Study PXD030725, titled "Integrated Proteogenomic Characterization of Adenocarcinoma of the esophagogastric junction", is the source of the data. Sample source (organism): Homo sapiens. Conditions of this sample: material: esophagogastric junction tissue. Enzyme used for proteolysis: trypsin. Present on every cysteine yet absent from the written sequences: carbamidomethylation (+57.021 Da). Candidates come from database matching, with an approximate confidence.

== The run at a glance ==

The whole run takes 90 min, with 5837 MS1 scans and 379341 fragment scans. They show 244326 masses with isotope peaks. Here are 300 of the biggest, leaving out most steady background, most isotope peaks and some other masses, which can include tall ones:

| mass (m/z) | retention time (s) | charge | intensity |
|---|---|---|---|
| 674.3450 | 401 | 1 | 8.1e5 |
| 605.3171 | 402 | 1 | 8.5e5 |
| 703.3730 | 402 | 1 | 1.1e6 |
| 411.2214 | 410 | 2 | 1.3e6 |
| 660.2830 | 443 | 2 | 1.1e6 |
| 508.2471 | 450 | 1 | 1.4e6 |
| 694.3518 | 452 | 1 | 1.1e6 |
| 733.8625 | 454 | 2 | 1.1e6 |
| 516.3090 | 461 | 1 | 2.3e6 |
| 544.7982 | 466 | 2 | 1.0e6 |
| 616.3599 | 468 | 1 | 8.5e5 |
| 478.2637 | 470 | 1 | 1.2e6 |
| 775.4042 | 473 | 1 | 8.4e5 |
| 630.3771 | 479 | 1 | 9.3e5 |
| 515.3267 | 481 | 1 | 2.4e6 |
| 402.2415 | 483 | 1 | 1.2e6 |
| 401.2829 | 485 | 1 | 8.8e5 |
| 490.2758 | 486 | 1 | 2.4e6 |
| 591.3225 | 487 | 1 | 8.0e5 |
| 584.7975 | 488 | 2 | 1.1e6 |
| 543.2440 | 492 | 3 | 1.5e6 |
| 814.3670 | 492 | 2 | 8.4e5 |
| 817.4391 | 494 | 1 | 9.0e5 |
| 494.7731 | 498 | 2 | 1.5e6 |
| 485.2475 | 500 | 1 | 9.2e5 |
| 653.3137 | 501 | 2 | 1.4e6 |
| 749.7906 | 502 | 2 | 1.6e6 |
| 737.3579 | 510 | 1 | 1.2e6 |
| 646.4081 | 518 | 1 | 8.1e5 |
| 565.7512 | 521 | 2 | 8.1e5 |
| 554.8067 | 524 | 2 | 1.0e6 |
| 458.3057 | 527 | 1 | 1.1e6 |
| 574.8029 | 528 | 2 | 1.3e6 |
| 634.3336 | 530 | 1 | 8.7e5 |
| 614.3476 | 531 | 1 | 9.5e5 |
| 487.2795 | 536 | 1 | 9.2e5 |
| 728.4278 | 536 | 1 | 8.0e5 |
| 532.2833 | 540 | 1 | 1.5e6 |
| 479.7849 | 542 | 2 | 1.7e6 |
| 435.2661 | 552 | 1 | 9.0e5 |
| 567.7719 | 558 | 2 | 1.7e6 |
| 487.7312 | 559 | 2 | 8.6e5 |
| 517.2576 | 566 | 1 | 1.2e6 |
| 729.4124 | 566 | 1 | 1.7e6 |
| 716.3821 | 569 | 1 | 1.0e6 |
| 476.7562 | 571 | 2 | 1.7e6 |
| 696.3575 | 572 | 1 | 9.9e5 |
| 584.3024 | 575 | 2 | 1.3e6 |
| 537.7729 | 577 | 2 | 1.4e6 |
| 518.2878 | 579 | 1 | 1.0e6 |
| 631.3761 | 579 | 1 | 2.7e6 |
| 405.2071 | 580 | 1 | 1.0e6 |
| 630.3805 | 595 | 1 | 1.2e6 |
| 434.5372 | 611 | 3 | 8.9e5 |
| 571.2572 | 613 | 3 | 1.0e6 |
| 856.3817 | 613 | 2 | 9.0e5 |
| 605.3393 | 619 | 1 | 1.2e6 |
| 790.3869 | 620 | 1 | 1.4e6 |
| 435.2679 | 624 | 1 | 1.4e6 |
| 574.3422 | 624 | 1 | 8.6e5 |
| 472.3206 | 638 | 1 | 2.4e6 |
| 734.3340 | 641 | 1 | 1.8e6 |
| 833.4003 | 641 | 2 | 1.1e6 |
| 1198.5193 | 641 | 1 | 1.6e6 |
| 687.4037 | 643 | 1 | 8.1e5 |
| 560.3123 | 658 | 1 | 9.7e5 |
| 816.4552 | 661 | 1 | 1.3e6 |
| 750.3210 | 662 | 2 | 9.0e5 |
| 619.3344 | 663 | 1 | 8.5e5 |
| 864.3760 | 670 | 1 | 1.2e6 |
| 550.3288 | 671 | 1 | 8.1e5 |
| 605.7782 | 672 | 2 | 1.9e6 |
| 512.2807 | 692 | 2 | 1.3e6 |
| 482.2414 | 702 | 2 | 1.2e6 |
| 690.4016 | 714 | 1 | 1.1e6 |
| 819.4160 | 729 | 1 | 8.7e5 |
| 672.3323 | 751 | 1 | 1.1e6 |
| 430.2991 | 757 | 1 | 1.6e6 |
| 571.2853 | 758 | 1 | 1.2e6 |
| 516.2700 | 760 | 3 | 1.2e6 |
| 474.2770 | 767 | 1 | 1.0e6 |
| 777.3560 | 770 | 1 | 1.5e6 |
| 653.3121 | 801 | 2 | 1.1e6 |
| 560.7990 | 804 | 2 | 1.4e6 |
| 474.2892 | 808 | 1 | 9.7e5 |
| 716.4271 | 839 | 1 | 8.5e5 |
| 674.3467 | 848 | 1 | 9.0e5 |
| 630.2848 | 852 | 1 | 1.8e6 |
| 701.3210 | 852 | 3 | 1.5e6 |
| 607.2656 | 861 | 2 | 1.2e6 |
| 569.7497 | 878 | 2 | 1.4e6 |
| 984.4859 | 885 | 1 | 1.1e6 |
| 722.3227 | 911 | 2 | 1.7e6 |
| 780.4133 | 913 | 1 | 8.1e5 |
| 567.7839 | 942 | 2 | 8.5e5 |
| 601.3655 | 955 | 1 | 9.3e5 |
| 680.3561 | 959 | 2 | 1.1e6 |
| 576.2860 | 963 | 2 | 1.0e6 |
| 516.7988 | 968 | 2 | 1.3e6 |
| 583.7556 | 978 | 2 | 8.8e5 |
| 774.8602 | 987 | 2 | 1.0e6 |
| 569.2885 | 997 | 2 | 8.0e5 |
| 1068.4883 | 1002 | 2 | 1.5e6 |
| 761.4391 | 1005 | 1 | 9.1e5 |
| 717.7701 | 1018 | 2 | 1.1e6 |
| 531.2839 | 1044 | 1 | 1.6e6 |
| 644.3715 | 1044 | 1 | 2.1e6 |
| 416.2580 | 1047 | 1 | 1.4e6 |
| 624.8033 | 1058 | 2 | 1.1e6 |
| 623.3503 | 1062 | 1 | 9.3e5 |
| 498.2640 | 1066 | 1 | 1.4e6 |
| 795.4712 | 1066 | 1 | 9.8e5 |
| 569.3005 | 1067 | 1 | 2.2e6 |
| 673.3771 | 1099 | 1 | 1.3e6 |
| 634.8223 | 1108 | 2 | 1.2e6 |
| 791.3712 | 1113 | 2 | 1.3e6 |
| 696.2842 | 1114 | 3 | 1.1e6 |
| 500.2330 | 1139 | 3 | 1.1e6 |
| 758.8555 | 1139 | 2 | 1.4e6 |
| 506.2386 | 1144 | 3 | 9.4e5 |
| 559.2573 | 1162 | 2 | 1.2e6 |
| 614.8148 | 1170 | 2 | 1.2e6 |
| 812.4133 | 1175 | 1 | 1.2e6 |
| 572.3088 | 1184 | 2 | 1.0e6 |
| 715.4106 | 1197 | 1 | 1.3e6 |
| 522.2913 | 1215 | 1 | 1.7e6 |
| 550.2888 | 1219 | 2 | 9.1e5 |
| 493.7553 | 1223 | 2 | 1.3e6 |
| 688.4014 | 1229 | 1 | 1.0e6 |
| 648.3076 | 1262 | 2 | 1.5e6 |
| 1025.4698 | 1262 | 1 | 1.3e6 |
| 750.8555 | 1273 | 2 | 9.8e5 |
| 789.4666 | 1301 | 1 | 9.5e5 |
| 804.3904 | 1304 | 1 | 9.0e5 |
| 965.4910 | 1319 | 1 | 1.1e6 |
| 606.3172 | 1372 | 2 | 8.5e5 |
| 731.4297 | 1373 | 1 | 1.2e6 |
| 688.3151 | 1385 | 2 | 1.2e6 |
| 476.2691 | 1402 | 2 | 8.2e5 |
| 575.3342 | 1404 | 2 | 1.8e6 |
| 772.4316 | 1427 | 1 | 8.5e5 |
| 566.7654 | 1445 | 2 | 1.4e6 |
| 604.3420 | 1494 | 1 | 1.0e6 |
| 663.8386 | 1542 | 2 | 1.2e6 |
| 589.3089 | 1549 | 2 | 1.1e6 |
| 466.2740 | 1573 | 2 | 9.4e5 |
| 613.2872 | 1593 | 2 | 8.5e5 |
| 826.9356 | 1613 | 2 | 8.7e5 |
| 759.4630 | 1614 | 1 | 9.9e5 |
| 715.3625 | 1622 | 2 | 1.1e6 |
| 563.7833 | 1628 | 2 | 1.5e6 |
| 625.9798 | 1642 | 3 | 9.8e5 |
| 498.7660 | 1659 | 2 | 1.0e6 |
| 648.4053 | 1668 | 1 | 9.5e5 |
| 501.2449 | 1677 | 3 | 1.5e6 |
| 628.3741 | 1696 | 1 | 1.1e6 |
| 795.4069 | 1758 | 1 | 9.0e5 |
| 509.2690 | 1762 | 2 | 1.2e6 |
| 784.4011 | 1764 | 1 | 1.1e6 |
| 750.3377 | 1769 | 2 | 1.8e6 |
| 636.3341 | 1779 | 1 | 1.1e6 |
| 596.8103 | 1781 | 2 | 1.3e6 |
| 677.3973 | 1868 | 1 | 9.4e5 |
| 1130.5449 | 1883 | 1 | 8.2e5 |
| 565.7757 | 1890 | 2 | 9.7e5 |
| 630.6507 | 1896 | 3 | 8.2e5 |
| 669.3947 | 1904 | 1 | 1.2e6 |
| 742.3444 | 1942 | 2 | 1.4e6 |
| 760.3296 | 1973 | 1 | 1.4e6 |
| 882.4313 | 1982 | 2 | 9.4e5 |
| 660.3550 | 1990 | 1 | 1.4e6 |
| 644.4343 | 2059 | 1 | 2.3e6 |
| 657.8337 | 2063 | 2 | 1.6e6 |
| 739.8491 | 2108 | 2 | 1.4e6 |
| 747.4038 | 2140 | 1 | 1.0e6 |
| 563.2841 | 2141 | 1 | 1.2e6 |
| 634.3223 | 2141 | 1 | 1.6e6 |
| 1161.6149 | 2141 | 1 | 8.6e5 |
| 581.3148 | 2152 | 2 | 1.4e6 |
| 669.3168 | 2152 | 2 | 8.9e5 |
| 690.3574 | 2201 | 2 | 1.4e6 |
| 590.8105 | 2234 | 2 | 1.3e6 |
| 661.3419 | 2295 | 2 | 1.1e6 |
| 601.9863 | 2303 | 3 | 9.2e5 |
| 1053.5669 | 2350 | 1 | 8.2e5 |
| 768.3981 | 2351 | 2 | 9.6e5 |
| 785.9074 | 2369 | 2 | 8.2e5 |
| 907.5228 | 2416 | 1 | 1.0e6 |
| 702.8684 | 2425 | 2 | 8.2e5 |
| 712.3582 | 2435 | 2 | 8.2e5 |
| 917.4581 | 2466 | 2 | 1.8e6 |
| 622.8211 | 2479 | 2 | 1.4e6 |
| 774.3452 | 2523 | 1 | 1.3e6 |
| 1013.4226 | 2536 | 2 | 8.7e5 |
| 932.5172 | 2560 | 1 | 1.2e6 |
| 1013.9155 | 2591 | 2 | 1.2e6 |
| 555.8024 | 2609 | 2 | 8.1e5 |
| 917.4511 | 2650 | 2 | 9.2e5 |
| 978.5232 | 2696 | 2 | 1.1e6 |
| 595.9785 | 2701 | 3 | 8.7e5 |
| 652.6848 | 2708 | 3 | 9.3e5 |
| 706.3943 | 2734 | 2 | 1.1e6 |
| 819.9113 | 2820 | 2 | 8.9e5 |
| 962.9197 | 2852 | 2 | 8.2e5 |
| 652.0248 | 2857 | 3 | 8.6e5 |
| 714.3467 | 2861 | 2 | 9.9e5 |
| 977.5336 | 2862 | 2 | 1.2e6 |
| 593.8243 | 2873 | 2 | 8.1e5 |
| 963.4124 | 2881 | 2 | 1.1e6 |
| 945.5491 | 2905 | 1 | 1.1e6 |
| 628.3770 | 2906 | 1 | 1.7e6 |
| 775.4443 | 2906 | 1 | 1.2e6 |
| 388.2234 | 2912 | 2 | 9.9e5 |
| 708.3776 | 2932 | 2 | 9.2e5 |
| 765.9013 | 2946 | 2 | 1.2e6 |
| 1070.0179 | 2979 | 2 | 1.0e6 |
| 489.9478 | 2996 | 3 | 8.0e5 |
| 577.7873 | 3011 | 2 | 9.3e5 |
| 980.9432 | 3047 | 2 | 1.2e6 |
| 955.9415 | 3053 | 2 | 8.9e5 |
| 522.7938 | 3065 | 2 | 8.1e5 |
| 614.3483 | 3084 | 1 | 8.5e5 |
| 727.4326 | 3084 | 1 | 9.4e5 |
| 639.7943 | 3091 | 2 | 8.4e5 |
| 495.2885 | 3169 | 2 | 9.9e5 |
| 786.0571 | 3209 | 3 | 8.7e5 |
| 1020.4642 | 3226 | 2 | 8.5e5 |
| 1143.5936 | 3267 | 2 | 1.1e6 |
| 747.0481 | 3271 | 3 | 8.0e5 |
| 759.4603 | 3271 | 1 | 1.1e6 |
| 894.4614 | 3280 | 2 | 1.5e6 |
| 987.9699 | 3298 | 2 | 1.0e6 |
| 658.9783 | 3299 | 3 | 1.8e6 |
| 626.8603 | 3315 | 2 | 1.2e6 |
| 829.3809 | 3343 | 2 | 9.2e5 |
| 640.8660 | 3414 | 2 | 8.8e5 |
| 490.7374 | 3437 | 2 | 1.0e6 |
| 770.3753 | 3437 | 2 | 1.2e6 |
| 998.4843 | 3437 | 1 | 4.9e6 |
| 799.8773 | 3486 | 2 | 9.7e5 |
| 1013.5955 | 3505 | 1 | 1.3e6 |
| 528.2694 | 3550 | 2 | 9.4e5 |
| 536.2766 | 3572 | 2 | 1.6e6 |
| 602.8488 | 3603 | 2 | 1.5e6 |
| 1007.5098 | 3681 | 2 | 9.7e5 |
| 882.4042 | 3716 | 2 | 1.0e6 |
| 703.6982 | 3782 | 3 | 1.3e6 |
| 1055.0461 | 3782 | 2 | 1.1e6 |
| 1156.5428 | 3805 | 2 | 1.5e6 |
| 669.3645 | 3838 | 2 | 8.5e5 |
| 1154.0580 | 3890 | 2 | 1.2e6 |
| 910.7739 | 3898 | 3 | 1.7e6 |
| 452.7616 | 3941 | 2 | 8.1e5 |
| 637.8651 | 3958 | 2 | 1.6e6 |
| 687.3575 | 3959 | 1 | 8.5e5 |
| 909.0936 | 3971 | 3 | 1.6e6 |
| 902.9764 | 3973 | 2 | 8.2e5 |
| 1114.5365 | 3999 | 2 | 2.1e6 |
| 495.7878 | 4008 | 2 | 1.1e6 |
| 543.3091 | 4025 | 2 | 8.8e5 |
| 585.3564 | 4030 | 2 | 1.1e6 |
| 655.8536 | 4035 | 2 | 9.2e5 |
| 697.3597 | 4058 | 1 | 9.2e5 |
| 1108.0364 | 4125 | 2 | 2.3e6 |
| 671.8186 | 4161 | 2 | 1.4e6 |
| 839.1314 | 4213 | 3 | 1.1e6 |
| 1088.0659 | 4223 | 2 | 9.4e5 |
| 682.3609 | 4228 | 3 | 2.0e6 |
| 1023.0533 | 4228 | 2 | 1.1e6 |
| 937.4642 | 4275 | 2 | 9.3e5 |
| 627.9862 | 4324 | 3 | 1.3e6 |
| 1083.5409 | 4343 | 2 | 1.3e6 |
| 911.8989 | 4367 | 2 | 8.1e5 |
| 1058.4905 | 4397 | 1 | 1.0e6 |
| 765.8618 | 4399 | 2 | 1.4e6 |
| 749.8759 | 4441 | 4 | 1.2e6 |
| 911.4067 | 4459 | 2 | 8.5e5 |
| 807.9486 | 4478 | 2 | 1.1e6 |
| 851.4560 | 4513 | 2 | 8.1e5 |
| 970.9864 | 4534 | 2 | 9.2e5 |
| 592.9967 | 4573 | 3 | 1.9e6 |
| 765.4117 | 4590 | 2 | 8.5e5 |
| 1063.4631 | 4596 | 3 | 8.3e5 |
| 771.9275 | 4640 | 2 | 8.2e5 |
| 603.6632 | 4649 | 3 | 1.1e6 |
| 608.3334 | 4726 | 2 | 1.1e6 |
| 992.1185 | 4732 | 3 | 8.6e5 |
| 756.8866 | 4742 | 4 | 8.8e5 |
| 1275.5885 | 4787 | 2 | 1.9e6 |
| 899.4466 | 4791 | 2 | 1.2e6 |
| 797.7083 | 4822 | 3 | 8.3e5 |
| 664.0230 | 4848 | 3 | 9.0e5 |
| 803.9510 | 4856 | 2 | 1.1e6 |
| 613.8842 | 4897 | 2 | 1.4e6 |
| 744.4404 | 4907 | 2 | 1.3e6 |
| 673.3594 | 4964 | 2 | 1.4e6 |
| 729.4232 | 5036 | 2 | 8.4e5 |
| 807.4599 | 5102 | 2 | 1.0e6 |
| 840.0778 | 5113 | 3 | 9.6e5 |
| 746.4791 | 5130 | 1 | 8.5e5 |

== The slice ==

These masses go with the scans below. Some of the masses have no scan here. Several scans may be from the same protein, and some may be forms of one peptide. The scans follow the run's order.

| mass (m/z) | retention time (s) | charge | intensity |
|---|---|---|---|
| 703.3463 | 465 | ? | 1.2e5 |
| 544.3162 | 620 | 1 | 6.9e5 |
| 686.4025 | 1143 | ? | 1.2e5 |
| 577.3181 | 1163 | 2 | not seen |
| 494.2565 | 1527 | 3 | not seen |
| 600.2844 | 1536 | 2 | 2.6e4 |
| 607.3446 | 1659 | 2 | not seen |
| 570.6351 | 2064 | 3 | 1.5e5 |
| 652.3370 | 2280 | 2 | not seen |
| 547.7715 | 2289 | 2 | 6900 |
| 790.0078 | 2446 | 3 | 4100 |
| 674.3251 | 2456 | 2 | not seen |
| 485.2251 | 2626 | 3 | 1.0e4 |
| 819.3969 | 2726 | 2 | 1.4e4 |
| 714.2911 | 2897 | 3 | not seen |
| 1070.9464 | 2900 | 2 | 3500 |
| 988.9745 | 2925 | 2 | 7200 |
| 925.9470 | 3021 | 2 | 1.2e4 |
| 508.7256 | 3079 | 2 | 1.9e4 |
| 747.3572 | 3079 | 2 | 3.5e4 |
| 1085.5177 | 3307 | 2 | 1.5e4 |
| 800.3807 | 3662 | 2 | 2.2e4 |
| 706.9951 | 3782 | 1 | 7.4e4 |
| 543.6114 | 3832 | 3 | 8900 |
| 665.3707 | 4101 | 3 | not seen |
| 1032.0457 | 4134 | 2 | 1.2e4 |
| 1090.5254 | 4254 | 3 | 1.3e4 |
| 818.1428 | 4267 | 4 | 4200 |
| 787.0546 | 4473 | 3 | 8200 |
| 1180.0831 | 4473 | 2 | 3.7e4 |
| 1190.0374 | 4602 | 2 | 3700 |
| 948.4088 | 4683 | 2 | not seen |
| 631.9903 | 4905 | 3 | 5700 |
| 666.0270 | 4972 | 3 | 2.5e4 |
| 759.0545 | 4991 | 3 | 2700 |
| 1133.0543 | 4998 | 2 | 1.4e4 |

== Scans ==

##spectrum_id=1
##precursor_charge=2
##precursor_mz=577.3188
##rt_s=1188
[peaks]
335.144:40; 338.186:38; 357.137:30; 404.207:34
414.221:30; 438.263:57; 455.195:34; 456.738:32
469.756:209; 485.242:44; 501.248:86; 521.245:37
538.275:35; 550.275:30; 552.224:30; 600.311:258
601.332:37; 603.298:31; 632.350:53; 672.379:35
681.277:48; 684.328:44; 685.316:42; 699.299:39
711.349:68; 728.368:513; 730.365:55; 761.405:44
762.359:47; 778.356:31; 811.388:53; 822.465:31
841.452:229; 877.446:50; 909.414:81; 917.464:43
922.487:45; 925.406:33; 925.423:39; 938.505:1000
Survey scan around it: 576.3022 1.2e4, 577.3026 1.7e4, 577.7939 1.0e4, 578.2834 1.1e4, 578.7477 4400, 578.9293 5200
Labelled peaks: 938.51 = y7, 728.37 = y5, 600.31 = y4, 841.45 = y6, 469.76 = y7++, 501.25 = y3, 711.35 = y5-NH3, 601.33 = internal-PLQVY
First choice: SKPLQVYYR
Est. probability: 0.99
Source protein: T-cell surface glycoprotein CD3 gamma chain (CD3G, P09693)

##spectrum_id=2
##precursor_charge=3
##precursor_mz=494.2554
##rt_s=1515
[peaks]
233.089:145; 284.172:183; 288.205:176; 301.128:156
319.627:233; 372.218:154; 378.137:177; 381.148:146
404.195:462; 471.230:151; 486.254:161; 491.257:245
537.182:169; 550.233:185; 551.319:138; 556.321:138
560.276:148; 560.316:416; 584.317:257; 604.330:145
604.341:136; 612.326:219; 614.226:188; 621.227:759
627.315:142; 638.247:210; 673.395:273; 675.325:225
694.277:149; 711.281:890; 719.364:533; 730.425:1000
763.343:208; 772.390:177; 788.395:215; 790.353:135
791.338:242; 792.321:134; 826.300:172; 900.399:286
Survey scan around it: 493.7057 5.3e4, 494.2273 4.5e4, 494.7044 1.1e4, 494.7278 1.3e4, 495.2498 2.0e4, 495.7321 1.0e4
Labelled peaks: 730.43 = y6, 621.23 = b5-NH3, 560.32 = y4, 673.40 = y5, 319.63 = b5++, 612.33 = y10++, 638.25 = b5, 378.14 = b3-NH3, 471.23 = internal-GLYH, 381.15 = internal-HQD
First choice: QEHQDLGLYHLK
Est. probability: 0.90
Source protein: Baculoviral IAP repeat-containing protein 1 (NAIP, Q13075)

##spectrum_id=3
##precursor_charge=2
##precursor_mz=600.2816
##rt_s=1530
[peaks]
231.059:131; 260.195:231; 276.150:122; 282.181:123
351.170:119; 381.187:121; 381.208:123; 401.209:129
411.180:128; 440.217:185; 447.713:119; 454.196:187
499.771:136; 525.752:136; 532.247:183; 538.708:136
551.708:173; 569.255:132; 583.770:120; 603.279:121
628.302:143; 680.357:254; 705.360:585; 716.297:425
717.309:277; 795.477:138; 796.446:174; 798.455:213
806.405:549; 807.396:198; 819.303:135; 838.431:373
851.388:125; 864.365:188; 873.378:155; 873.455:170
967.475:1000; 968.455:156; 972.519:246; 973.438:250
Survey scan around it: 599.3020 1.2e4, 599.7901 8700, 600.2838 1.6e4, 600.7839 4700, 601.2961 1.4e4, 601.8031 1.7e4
Labelled peaks: 967.48 = y8, 838.43 = y7, 680.36 = y5
First choice: TMESALQYEK
Est. probability: 0.70
Source protein: Cysteine--tRNA ligase, cytoplasmic (CARS1, P49589), if the peptide is right

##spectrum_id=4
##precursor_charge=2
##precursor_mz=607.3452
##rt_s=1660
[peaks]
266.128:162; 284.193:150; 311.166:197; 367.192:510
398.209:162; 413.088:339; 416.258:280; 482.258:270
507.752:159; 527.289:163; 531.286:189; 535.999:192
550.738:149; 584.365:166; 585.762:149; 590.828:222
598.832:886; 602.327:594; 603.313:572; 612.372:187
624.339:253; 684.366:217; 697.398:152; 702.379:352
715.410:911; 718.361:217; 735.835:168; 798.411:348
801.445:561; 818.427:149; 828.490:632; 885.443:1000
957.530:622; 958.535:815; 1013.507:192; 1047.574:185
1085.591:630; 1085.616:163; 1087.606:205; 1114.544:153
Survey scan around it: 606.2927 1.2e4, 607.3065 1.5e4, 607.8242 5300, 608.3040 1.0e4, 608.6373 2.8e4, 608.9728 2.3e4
Labelled peaks: 715.41 = y6, 598.83 = p-NH3++, 828.49 = y7, 1085.59 = y9, 957.53 = y8, 602.33 = y5, 416.26 = y3, 482.26 = b4-NH3, 531.29 = y4, 612.37 = b5, 697.40 = y6-H2O
First choice: KQELLADIQR
Est. probability: 0.99
Source protein: Cytohesin-1 (CYTH1, Q15438)
Probably co-isolated: VTQSNFAVGYK (2+, m/z 607.31): 684.37 = y6, 798.41 = y7, 885.44 = y8, 1013.51 = y9, 1114.54 = y10

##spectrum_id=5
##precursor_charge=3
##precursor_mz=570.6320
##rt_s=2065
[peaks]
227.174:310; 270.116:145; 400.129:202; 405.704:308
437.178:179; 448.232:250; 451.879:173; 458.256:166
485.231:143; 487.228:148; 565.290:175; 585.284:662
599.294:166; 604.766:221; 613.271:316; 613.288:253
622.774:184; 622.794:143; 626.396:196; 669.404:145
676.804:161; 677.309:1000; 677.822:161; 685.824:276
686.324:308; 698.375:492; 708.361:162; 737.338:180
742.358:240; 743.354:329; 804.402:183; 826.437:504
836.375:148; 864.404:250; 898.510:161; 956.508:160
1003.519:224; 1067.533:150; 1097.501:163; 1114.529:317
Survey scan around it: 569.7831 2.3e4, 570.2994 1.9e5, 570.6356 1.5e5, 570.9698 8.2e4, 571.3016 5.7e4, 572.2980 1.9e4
Labelled peaks: 677.31 = y10-NH3++, 585.28 = y4, 826.44 = y6, 698.38 = y5, 1114.53 = y8, 227.17 = b2, 686.32 = y10++ iso1, 685.82 = y10++, 613.29 = y9-NH3++, 448.23 = y3, 742.36 = y11++, 1097.50 = y8-NH3
First choice: LIIQQCQQLHCLR
Est. probability: 0.99
Source protein: Baculoviral IAP repeat-containing protein 1 (NAIP, Q13075)

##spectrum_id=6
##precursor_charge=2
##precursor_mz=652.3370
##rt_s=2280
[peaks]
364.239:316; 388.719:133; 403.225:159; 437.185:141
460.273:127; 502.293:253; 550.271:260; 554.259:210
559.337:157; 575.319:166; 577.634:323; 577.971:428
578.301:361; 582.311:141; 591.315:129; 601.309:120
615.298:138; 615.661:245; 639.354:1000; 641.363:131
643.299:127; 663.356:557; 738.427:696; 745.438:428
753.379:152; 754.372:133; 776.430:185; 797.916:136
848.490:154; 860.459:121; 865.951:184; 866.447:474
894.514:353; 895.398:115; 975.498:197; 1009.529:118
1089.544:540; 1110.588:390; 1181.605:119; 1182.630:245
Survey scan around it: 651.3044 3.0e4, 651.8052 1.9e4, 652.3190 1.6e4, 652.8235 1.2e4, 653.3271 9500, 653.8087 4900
Labelled peaks: 1089.54 = y10, 745.44 = y7, 975.50 = y9, 559.34 = y5, 460.27 = y4, 860.46 = y8
First choice: TLNDDSVVEIAK
Est. probability: 0.99
Source protein: Baculoviral IAP repeat-containing protein 1 (NAIP, Q13075)

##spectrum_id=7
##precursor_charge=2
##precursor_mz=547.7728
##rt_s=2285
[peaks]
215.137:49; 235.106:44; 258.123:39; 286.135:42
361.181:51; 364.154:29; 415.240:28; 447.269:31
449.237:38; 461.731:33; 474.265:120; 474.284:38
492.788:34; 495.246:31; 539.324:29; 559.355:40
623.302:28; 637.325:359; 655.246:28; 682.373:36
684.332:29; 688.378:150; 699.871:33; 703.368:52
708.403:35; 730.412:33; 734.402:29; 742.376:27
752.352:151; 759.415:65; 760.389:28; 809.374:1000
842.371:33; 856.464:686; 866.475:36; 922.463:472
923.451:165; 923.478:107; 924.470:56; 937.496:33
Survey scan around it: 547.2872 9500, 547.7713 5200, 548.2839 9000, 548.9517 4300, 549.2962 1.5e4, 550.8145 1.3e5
Labelled peaks: 809.37 = y7, 922.46 = y8, 637.33 = y5, 752.35 = y6, 474.27 = y4, 361.18 = y3, 461.73 = y8++
First choice: TAIGDYLGER
Est. probability: 0.99
Source protein: Cytohesin-1 (CYTH1, Q15438) (or a close relative)

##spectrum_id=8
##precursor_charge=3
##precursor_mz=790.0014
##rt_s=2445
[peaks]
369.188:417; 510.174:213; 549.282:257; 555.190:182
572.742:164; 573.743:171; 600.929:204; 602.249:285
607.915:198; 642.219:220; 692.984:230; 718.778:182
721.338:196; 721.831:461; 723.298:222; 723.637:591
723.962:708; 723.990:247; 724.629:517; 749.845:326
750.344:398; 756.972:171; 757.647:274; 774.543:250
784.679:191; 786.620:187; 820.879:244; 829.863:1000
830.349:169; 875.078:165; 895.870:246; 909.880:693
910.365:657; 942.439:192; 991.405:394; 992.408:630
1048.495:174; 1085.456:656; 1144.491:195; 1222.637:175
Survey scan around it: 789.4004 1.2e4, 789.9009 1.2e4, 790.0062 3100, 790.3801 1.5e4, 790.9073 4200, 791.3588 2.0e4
Labelled peaks: 829.86 = y15++, 909.88 = y16++, 369.19 = b3-H2O, 750.34 = y14++ iso1, 991.41 = y17++, 749.85 = y14++, 723.30 = y18+++, 721.34 = y13++, 1144.49 = y10, 572.74 = y10++
First choice: VTWYCCGPTVYDASHMGHAR
Est. probability: 0.90
Source protein: Cysteine--tRNA ligase, cytoplasmic (CARS1, P49589)

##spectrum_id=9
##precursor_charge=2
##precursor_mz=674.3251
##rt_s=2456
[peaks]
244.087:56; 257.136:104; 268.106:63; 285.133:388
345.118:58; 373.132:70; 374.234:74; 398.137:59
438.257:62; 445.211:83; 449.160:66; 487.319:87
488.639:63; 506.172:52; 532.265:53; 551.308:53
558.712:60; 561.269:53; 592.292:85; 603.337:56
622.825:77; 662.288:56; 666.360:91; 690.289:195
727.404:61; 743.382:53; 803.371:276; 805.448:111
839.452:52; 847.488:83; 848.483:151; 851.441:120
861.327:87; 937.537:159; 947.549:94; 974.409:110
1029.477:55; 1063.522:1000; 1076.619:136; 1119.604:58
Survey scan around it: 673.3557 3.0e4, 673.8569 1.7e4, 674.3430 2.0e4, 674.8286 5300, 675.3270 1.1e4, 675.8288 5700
Labelled peaks: 1063.52 = y9, 285.13 = b2, 690.29 = internal-PDCGFL, 851.44 = y7, 974.41 = b8, 257.14 = a2, 861.33 = b7, 487.32 = y4, 374.23 = y3, 532.27 = y9++
First choice: FHPDCGFLLNK
Est. probability: 0.90
Source protein: Baculoviral IAP repeat-containing protein 1 (NAIP, Q13075)

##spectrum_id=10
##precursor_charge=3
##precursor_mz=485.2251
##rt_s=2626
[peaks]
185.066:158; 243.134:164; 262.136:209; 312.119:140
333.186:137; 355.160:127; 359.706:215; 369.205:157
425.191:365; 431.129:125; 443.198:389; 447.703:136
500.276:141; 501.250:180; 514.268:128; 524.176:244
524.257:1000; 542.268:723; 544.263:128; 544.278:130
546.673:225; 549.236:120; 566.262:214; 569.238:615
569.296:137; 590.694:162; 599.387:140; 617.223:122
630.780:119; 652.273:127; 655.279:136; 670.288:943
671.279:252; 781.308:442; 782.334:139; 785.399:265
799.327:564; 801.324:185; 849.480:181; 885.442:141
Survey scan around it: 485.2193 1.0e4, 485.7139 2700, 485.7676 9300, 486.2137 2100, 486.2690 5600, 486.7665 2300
Labelled peaks: 524.26 = b5-H2O, 670.29 = y5, 542.27 = b5, 569.24 = y4, 799.33 = y6, 781.31 = y6-H2O, 443.20 = b4, 425.19 = b4-H2O, 524.18 = internal-TCFD, 262.14 = y2, 243.13 = internal-LE, 885.44 = b8, 447.70 = y7-H2O++, 652.27 = y5-H2O
First choice: AHFSVLETCFDK
Est. probability: 0.99
Source protein: Baculoviral IAP repeat-containing protein 1 (NAIP, Q13075)

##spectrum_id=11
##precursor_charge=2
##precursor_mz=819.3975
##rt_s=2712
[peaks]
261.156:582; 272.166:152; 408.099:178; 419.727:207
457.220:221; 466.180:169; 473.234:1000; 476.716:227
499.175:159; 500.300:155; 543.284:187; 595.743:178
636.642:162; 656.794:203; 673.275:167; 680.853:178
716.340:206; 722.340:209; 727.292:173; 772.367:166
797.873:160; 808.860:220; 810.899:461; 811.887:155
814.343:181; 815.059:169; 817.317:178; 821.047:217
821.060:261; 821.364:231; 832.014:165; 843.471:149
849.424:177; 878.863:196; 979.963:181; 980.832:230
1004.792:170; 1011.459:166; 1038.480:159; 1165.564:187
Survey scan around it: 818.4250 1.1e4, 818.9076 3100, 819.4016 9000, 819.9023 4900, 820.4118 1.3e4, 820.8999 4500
Labelled peaks: 473.23 = y4, 261.16 = y2, 810.90 = p-NH3++, 1165.56 = b9
First choice: KPNCFELYIPDNK
Est. probability: 0.60
Source protein: Cytohesin-1 (CYTH1, Q15438), if the peptide is right

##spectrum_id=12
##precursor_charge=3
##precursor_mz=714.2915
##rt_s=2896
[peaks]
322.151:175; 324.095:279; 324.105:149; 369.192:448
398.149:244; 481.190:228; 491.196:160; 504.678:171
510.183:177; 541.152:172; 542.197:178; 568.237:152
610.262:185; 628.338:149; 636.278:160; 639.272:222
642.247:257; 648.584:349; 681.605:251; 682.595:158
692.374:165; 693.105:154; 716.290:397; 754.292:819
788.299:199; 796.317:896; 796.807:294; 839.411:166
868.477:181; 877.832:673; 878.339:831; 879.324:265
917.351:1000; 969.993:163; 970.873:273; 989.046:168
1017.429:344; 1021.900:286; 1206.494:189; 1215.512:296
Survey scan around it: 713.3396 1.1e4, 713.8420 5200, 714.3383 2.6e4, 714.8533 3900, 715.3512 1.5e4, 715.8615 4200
Against scan 8, this peptide measures about 227.13 Da lighter. Moved by the same mass, divided by the ion's charge: that scan's y10 to 917.35 (y8 here), y14++ to 636.28 (y12++ here), y15++ to 716.29 (y13++ here), y16++ to 796.32 (y14++ here), y17++ to 877.83 (y15++ here).
Labelled peaks: 917.35 = y8, 796.32 = y14++, 878.34 = y15++ iso1, 754.29 = y7, 877.83 = y15++, 369.19 = b3-H2O, 716.29 = y13++, 970.87 = y16++, 481.19 = y4, 639.27 = y6, 1206.49 = b10-H2O, 510.18 = internal-WYC, 541.15 = internal-YCCG, 636.28 = y12++, 568.24 = y5
First choice: VTWYCCGPTVYDASHMGH
Est. probability: 0.99
Source protein: Cysteine--tRNA ligase, cytoplasmic (CARS1, P49589)

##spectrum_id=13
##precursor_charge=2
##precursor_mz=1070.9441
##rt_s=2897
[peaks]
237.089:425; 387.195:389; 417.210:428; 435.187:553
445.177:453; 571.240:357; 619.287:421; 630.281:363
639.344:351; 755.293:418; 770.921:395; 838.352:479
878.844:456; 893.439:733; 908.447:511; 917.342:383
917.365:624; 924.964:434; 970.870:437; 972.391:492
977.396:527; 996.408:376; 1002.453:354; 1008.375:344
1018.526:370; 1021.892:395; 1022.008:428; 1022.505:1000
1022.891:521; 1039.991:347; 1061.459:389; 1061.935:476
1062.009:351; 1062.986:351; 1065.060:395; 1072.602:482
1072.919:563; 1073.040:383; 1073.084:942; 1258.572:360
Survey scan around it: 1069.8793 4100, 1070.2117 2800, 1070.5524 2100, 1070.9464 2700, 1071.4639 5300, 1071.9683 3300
Labelled peaks: 917.37 = y8, 1061.94 = p-H2O++, 970.87 = y16++, 387.20 = b3
First choice: VTWYCCGPTVYDASHMGH
Est. probability: 0.35
Source protein: Cysteine--tRNA ligase, cytoplasmic (CARS1, P49589), if the peptide is right

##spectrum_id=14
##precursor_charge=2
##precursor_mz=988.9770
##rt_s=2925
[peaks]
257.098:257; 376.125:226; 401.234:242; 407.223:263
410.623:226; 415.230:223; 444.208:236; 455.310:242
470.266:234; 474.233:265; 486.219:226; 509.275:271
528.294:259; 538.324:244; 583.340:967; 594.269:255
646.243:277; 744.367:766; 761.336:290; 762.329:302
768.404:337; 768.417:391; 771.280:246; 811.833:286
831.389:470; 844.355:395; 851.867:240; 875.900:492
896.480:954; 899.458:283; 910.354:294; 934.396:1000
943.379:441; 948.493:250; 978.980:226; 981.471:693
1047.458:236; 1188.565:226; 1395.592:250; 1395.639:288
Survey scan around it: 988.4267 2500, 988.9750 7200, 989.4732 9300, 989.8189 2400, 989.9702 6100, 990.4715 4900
Labelled peaks: 934.40 = y8, 583.34 = b5, 896.48 = b8, 875.90 = y15++, 768.42 = b7, 762.33 = y13++
First choice: ILNLEGQQFPDEETSEK
Est. probability: 0.90
Source protein: Baculoviral IAP repeat-containing protein 1 (NAIP, Q13075)

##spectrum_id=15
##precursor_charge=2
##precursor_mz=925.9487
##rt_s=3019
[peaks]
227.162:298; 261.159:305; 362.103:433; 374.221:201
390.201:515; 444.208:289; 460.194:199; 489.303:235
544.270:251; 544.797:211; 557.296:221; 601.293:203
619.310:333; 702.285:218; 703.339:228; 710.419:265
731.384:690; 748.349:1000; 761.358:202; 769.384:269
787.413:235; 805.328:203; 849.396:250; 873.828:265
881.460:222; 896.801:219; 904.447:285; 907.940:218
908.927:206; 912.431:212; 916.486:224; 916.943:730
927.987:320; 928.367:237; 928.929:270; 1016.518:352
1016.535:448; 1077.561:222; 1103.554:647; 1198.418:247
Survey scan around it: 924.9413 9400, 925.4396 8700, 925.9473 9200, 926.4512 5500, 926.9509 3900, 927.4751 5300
Labelled peaks: 748.35 = b6, 916.94 = p-H2O++, 731.38 = y6, 1103.55 = y10, 390.20 = b3, 1016.52 = y9, 619.31 = b5, 261.16 = b2, 601.29 = b5-H2O
First choice: LFETQESGDLNEELVK
Est. probability: 0.90
Source protein: E3 ubiquitin-protein ligase MIB1 (MIB1, Q86YT6)

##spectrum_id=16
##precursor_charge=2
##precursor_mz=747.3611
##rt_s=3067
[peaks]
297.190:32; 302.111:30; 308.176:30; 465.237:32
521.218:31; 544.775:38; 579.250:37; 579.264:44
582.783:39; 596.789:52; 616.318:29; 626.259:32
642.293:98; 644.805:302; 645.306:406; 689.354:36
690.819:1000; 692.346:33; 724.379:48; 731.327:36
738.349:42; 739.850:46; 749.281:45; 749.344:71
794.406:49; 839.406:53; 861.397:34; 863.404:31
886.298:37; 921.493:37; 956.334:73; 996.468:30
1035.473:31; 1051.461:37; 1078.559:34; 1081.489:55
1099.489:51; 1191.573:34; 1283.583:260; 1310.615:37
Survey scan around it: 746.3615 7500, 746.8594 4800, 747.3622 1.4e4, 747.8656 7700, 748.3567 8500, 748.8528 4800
Labelled peaks: 690.82 = y12++, 1283.58 = y11, 642.29 = y11++, 1081.49 = y9-H2O, 839.41 = y7, 1099.49 = y9, 579.26 = y5, 738.35 = p-H2O++, 692.35 = y6
First choice: IPPSEMFLSETDK
Est. probability: 0.99
Source protein: Cysteine--tRNA ligase, cytoplasmic (CARS1, P49589)

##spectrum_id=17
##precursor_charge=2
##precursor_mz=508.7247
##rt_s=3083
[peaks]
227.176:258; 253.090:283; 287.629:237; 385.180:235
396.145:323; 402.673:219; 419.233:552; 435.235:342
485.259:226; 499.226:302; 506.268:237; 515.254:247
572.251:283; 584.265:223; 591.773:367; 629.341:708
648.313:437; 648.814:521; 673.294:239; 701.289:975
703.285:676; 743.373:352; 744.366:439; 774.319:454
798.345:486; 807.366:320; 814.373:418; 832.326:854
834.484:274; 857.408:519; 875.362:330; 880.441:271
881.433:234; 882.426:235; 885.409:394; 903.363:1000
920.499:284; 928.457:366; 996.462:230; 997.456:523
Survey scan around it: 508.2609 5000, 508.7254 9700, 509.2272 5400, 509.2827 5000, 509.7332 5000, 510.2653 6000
Labelled peaks: no ion series assigned
First choice: no reliable match

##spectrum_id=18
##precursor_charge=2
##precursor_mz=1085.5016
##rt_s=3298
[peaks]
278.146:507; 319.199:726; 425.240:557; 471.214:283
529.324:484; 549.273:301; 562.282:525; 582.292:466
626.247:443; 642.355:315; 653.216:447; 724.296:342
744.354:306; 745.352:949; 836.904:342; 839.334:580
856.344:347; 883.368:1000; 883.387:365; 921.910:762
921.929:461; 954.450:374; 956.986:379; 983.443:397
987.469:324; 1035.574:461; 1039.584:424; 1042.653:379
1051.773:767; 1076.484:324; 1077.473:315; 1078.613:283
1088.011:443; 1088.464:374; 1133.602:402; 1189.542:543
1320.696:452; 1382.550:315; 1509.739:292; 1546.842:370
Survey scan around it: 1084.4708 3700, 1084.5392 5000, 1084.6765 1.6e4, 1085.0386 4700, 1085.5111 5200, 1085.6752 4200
Labelled peaks: 921.91 = y17++, 319.20 = y3, 1189.54 = y11, 987.47 = y9, 1076.48 = p-H2O++, 744.35 = y6
First choice: IVDNGYGYVSN[Deamidated]GSVYFDTAK
Est. probability: 0.50
Runners-up: IVDN[Deamidated]GYGYVSNGSVYFDTAK (confidence 0.05)
Same sequence; the site is what is uncertain.
Source protein: Cysteine--tRNA ligase, cytoplasmic (CARS1, P49589), if the peptide is right

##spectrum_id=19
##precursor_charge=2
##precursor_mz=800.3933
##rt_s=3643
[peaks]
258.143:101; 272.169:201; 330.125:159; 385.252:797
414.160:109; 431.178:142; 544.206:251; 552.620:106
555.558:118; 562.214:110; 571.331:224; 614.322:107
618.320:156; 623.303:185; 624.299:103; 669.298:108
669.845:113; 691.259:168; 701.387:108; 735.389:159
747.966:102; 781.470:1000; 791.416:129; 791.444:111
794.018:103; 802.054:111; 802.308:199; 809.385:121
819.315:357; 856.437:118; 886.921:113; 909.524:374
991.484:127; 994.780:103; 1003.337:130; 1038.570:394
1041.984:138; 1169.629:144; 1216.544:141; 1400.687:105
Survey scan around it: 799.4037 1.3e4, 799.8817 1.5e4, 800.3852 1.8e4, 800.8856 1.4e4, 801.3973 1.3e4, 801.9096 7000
Labelled peaks: 781.47 = y6, 385.25 = y3, 1038.57 = y8, 909.52 = y7, 819.32 = b7, 544.21 = b5-H2O, 571.33 = y4, 272.17 = y2, 691.26 = b6, 330.13 = b3, 1169.63 = y9, 431.18 = b4, 562.21 = b5
First choice: AEETMEQPLWIPR
Est. probability: 0.99
Source protein: Platelet-activating factor acetylhydrolase 2, cytoplasmic (PAFAH2, Q99487)

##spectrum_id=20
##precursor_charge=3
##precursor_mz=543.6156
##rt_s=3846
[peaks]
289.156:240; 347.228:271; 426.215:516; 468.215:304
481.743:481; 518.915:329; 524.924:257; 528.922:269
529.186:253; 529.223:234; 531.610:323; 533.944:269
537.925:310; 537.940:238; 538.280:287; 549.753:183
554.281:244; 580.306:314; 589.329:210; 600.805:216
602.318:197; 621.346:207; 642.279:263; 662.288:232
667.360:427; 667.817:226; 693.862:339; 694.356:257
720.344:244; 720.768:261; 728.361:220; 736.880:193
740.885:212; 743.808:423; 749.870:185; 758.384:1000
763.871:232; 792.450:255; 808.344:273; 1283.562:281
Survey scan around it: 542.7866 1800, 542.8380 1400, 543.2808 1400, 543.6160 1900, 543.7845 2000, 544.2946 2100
Labelled peaks: 758.38 = y12++, 426.22 = y3, 667.36 = y5, 693.86 = y11++, 580.31 = y9++, 554.28 = y4, 289.16 = y2, 537.94 = p-NH3+++, 749.87 = y12-NH3++
First choice: LENLLLLDLQHNR + a calcium ion in place of two protons (+37.947 Da) (site open)
Est. probability: 0.90
Source protein: Prolargin (PRELP, P51888)

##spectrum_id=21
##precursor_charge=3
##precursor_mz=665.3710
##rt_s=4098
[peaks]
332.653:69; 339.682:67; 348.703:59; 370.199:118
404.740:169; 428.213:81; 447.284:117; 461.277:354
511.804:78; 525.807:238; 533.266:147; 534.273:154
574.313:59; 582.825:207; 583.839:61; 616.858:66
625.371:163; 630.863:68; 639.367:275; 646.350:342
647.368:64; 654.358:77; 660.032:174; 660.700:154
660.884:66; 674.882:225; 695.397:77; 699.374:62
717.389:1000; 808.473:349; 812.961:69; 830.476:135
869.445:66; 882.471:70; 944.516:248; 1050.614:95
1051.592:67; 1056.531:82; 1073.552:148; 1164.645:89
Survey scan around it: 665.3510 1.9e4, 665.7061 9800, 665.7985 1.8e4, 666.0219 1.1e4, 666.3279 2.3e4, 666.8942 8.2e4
Labelled peaks: 717.39 = y6, 461.28 = b8++, 808.47 = b7, 646.35 = y5, 639.37 = b11++, 944.52 = y8, 525.81 = b9++, 674.88 = b12++, 582.83 = b10++, 404.74 = b7++, 1073.55 = y9, 533.27 = y4, 830.48 = y7, 1050.61 = b9, 1164.65 = b10, 1056.53 = y9-NH3, 428.21 = internal-ENIA, 695.40 = b6, 812.96 = b14++, 630.86 = b11-NH3++, 339.68 = b6-NH3++, 699.37 = y6-H2O, 574.31 = b10-NH3++
First choice: KRPNQALLENIALYLTH
Est. probability: 0.99
Source protein: Cysteine--tRNA ligase, cytoplasmic (CARS1, P49589)

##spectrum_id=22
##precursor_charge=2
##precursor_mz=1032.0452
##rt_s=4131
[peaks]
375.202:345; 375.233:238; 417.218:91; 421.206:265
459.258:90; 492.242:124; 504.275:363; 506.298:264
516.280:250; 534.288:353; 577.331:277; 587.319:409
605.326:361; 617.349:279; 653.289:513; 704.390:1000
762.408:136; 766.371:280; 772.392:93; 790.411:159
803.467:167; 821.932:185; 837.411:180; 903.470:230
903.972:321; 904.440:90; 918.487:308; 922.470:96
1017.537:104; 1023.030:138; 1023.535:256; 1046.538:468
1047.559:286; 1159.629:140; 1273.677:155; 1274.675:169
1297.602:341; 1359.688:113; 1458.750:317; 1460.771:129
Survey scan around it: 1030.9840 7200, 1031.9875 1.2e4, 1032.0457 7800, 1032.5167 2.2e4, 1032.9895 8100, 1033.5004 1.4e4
Labelled peaks: 704.39 = y6, 1046.54 = y9, 587.32 = b6-H2O, 504.28 = y4, 605.33 = b6, 534.29 = b5, 903.97 = y16++ iso1, 1458.75 = y13, 918.49 = y8, 577.33 = a6, 421.21 = b4, 506.30 = a5, 1023.54 = p-NH3++, 516.28 = b5-H2O, 375.23 = y3, 903.47 = y16++, 821.93 = y15++, 1274.68 = y11 iso1, 803.47 = y7, 790.41 = b8, 1273.68 = y11, 1159.63 = y10, 1023.03 = p-H2O++, 762.41 = a8, 1359.69 = b13, 1017.54 = b10, 772.39 = b8-H2O, 904.44 = b9
First choice: GSIYLAGQNIQDVSLESLR
Est. probability: 0.99
Source protein: Iron-sulfur clusters transporter ABCB7, mitochondrial (ABCB7, O75027)

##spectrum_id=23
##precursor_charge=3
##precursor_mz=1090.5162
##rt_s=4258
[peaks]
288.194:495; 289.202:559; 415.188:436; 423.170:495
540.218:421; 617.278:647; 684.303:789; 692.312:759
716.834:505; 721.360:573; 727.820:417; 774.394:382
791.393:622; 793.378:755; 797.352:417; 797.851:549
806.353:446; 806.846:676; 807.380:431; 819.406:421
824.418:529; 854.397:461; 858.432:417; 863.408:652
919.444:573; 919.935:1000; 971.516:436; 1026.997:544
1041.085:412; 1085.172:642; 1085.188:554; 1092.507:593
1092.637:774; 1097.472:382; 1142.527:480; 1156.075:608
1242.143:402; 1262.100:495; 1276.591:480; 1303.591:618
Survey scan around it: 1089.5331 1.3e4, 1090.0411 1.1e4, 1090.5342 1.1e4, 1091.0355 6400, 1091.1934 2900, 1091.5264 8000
Labelled peaks: 617.28 = b11-H2O++, 1303.59 = b25++, 1092.51 = b21++, 721.36 = y7, 919.44 = b17++, 797.85 = b15-NH3++, 1027.00 = b20++, 716.83 = y14++, 854.40 = b16-NH3++, 806.35 = b15++, 971.52 = y9, 540.22 = internal-HIEC, 797.35 = b15-H2O++, 858.43 = y8
First choice: GRPGWHIECSAMAGTLLGASMDIHGGGFDLR
Est. probability: 0.90
Source protein: Cysteine--tRNA ligase, cytoplasmic (CARS1, P49589)

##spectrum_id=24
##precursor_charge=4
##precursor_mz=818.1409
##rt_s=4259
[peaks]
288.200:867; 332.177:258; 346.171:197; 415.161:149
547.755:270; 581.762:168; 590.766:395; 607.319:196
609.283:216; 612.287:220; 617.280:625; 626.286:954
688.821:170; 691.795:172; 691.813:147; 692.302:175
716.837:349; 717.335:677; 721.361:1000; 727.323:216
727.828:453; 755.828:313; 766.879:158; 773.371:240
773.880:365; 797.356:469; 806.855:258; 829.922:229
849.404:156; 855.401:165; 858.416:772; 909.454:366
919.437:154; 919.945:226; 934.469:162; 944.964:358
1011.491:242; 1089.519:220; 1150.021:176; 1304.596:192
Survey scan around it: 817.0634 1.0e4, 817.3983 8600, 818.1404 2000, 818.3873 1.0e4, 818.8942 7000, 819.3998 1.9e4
Same neutral mass as scan 23, at another charge and at about the same time. Shared peaks include scan 23's b17++, y7, y8 and y14++.
Labelled peaks: 721.36 = y7, 626.29 = b11++, 288.20 = y2, 858.42 = y8, 617.28 = b11-H2O++, 797.36 = b15-H2O++, 590.77 = b10++, 716.84 = y14++, 755.83 = b14++, 773.37 = y15++, 829.92 = y16++, 919.95 = b17++ iso1, 609.28 = y11++, 727.32 = b13++, 346.17 = b6++, 607.32 = y5, 1304.60 = y12, 1150.02 = b22++, 581.76 = b10-H2O++, 919.44 = b17++, 691.81 = b12++
First choice: GRPGWHIECSAMAGTLLGASMDIHGGGFDLR
Est. probability: 0.99
Source protein: Cysteine--tRNA ligase, cytoplasmic (CARS1, P49589)

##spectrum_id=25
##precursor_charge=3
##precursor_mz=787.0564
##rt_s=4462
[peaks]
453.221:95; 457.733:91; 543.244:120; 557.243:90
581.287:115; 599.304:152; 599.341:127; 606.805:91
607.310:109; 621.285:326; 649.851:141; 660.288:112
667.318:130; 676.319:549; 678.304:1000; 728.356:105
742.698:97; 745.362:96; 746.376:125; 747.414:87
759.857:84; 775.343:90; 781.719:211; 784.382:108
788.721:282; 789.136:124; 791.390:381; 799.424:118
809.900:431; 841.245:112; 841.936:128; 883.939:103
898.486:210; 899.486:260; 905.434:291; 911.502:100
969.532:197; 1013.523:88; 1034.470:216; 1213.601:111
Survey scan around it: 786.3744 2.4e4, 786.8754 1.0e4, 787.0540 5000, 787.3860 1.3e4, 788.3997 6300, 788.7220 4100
Labelled peaks: 678.30 = y6, 791.39 = y7, 621.29 = y5, 905.43 = y8, 1034.47 = y9, 898.49 = b8, 969.53 = b9, 599.34 = b5, 799.42 = b7, 660.29 = y6-H2O, 607.31 = b11++ iso1, 453.22 = y8++, 606.81 = b11++
First choice: LKDEIAEVANEIENLGSTEER
Est. probability: 0.99
Source protein: Cytohesin-1 (CYTH1, Q15438)

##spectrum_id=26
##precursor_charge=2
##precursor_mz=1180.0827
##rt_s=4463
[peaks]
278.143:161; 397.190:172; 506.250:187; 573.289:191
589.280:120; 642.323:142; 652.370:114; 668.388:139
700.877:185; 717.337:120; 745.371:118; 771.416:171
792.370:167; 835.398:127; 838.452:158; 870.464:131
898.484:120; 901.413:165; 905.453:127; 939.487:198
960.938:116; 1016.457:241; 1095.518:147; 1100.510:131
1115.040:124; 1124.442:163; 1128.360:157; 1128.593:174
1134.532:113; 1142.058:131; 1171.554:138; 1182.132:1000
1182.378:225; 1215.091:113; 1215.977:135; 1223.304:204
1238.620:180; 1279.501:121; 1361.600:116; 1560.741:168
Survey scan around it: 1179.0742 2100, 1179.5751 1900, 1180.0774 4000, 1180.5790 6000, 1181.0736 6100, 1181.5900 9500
Labelled peaks: 1016.46 = y9-H2O, 1560.74 = y14, 1171.55 = p-NH3++, 1115.04 = y20-NH3++, 898.48 = b8, 652.37 = b6-H2O
First choice: LKDEIAEVANEIENLGSTEER
Est. probability: 0.60
Source protein: Cytohesin-1 (CYTH1, Q15438), if the peptide is right

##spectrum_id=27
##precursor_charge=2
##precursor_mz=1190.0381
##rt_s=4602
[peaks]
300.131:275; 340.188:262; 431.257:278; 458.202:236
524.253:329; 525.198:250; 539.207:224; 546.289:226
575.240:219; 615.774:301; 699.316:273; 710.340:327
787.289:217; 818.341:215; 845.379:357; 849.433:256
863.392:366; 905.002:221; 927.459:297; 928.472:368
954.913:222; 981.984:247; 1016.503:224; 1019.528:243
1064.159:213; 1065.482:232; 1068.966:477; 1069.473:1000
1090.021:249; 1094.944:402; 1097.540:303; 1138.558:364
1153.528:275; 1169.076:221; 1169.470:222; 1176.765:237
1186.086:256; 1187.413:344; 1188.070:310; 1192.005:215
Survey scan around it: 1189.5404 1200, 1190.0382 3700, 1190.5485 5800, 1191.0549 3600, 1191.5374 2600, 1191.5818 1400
Labelled peaks: 1069.47 = y18++ iso1, 1068.97 = y18++, 863.39 = b8, 845.38 = b8-H2O, 524.25 = b5-H2O, 927.46 = y7, 340.19 = b3, 458.20 = internal-PMASA, 546.29 = y4, 954.91 = y16++
First choice: ELPMASAYCNDSIFAYEELR
Est. probability: 0.90
Source protein: Baculoviral IAP repeat-containing protein 1 (NAIP, Q13075)

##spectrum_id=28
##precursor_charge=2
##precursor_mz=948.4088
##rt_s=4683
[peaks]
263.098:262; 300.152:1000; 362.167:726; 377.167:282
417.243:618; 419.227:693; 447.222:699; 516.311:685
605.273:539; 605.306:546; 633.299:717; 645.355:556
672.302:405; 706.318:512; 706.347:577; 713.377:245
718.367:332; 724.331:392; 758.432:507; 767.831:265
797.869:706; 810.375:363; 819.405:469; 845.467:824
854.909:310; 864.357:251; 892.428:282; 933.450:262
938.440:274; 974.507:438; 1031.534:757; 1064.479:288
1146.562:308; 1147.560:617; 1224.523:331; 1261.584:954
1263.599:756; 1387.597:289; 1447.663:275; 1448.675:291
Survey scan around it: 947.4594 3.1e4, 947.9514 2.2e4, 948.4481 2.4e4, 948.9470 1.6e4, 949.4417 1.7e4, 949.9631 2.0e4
Labelled peaks: 362.17 = b3, 605.27 = y5, 706.32 = y6, 819.41 = y7, 672.30 = b5, 1224.52 = y10, 1387.60 = y11, 1064.48 = y9, 377.17 = y3, 767.83 = y12++, 263.10 = b2, 933.45 = y8
First choice: FDVFYCMNITDIDDK
Est. probability: 0.99
Source protein: Cysteine--tRNA ligase, cytoplasmic (CARS1, P49589)
Probably co-isolated: GELFWDDGESLEVLER (2+, m/z 947.44): 300.15 = b3, 417.24 = y3, 447.22 = b4, 516.31 = y4, 633.30 = b5, 645.36 = y5, 845.47 = y7, 974.51 = y8, 1031.53 = y9, 1146.56 = y10, 1261.58 = y11, 1447.66 = y12

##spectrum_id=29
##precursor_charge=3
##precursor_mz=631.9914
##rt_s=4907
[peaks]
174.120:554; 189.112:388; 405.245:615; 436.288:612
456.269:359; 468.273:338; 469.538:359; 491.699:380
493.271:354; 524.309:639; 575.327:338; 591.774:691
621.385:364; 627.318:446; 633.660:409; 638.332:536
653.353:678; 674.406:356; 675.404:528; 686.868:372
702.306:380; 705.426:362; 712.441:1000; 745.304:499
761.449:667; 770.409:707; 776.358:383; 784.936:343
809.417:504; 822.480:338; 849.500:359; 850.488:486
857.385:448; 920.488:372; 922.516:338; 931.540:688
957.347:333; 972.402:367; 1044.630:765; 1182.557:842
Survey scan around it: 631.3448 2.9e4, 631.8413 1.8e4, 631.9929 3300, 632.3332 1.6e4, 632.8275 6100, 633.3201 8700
Labelled peaks: 712.44 = b6, 1182.56 = y9, 591.77 = y9++, 405.25 = b3, 436.29 = internal-LKPP, 809.42 = y13++, 857.39 = y6, 972.40 = y7
First choice: YLKPPIPLDLMMCFR
Est. probability: 0.70
Source protein: Prolargin (PRELP, P51888), if the peptide is right

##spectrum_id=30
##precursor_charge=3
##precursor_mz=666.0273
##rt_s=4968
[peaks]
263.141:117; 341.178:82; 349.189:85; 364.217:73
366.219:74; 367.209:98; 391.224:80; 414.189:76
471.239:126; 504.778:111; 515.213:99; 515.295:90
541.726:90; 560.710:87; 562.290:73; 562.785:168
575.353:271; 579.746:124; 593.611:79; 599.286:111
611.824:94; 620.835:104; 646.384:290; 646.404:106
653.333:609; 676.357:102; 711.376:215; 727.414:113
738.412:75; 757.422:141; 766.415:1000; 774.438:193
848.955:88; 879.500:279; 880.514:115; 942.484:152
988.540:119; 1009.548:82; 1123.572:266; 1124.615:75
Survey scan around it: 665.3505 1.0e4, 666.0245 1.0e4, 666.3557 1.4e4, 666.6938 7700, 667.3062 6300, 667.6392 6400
Labelled peaks: 766.42 = b7, 653.33 = b6, 646.38 = y6, 879.50 = b8, 575.35 = y5, 1123.57 = b10, 711.38 = b13++, 774.44 = y7, 757.42 = y7-NH3, 471.24 = internal-LLED, 988.54 = y9, 263.14 = y2, 727.41 = y13-H2O++, 504.78 = b9++, 611.82 = b11++, 562.29 = b10++
First choice: RPEAAQLLEDVQAALKPF
Est. probability: 0.99
Source protein: Cysteine--tRNA ligase, cytoplasmic (CARS1, P49589)

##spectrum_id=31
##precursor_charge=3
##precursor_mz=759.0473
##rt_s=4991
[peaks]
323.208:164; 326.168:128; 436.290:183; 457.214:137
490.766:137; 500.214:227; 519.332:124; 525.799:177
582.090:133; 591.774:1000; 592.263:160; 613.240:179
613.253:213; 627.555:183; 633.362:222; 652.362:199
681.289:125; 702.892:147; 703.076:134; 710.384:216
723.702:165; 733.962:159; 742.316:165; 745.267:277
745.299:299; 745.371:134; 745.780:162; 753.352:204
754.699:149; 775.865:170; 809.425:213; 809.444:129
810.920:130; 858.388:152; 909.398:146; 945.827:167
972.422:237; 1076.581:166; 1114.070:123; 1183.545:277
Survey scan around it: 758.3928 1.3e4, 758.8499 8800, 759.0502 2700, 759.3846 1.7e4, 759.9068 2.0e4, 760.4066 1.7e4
Labelled peaks: 591.77 = y9++, 972.42 = y7, 633.36 = internal-PPIPLD, 613.25 = y4, 809.43 = y13++, 652.36 = b12++, 436.29 = internal-LKPP, 1076.58 = b10-NH3, 323.21 = internal-KPP, 490.77 = b9++, 745.37 = y12++, 326.17 = internal-PLD
First choice: LD[Dehydrated]GNYLKPPIPLDLMMCFR
Est. probability: 0.35
Source protein: Prolargin (PRELP, P51888), if the peptide is right

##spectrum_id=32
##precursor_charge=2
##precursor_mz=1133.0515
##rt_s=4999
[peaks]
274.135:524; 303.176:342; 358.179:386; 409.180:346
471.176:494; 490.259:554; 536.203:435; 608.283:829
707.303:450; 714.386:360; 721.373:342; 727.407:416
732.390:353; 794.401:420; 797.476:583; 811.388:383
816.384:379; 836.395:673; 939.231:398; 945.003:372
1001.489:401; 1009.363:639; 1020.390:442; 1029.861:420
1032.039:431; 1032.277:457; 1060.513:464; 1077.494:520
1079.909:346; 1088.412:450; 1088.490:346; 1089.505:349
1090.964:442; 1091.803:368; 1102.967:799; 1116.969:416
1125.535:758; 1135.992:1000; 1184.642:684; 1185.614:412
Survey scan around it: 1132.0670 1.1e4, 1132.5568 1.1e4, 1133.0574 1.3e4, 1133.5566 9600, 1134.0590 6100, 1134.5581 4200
Labelled peaks: 608.28 = b5, 1184.64 = y10, 836.40 = b7, 490.26 = y4, 714.39 = y6-H2O, 732.39 = y6, 409.18 = b3, 721.37 = b6
First choice: NFFQALDNMPNLQELDISR
Est. probability: 0.90
Source protein: Baculoviral IAP repeat-containing protein 1 (NAIP, Q13075)

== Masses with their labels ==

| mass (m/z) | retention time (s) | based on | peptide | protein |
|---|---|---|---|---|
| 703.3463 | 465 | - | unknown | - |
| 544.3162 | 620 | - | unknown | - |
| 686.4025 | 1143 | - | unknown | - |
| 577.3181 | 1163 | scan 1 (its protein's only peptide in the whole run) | SKPLQVYYR | CD3G (rests on one peptide) |
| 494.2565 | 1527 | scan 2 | QEHQDLGLYHLK | NAIP |
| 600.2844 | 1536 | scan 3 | TMESALQYEK (uncertain) | CARS1, if the peptide is right |
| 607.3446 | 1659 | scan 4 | KQELLADIQR | CYTH1 |
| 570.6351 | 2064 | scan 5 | LIIQQCQQLHCLR | NAIP |
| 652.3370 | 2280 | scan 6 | TLNDDSVVEIAK | NAIP |
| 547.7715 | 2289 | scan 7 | TAIGDYLGER | CYTH1 (or a close relative) |
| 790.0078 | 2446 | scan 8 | VTWYCCGPTVYDASHMGHAR | CARS1 |
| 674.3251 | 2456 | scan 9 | FHPDCGFLLNK | NAIP |
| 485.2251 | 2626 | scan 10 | AHFSVLETCFDK | NAIP |
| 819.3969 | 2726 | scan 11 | KPNCFELYIPDNK (uncertain) | CYTH1, if the peptide is right |
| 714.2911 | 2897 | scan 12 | VTWYCCGPTVYDASHMGH | CARS1 |
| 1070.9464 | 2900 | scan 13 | VTWYCCGPTVYDASHMGH (only a guess) | CARS1, if the peptide is right |
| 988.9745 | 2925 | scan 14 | ILNLEGQQFPDEETSEK | NAIP |
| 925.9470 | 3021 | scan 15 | LFETQESGDLNEELVK | MIB1 |
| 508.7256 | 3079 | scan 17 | unknown | - |
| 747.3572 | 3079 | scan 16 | IPPSEMFLSETDK | CARS1 |
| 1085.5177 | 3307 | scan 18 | IVDNGYGYVSN[Deamidated]GSVYFDTAK (only a guess) | CARS1, if the peptide is right |
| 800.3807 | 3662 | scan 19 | AEETMEQPLWIPR | PAFAH2 |
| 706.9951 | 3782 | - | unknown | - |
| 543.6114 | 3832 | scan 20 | LENLLLLDLQHNR, carrying a calcium ion in place of two protons (+37.947 Da) at an undetermined site | PRELP |
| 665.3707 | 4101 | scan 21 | KRPNQALLENIALYLTH | CARS1 |
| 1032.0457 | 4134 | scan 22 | GSIYLAGQNIQDVSLESLR | ABCB7 |
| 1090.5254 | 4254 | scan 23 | GRPGWHIECSAMAGTLLGASMDIHGGGFDLR | CARS1 |
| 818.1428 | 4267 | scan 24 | GRPGWHIECSAMAGTLLGASMDIHGGGFDLR | CARS1 |
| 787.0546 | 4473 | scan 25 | LKDEIAEVANEIENLGSTEER | CYTH1 |
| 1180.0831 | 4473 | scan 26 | LKDEIAEVANEIENLGSTEER (uncertain) | CYTH1, if the peptide is right |
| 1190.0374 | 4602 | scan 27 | ELPMASAYCNDSIFAYEELR | NAIP |
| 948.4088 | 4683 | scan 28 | FDVFYCMNITDIDDK | CARS1 |
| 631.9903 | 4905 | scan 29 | YLKPPIPLDLMMCFR (uncertain) | PRELP, if the peptide is right |
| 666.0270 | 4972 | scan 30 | RPEAAQLLEDVQAALKPF | CARS1 |
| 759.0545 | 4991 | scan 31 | LD[Dehydrated]GNYLKPPIPLDLMMCFR (only a guess) | PRELP, if the peptide is right |
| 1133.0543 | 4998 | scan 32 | NFFQALDNMPNLQELDISR | NAIP |

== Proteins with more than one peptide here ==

- Scans 2, 5, 6, 9, 10, 14, 27 and 32: 8 peptides of Baculoviral IAP repeat-containing protein 1 (NAIP, Q13075). These scans cover residues 120-130, 262-281, 765-776, 929-940, 1210-1226, 1254-1266, 1273-1284 and 1312-1330 of its 1403 residues.
- Scans 4, 7 and 25: 3 peptides of Cytohesin-1 (CYTH1, Q15438). These scans cover residues 27-57 and 110-119 of its 398 residues. 1 of the peptides could also come from a close relative. Scans 11 and 26 may belong here too.
- Scans 8, 12, 16, 21, 23, 24, 28 and 30: 7 peptides of Cysteine--tRNA ligase, cytoplasmic (CARS1, P49589). These scans cover residues 50-69, 87-101, 119-136, 340-370, 537-553 and 685-697 of its 748 residues. Scans 3, 13 and 18 may belong here too.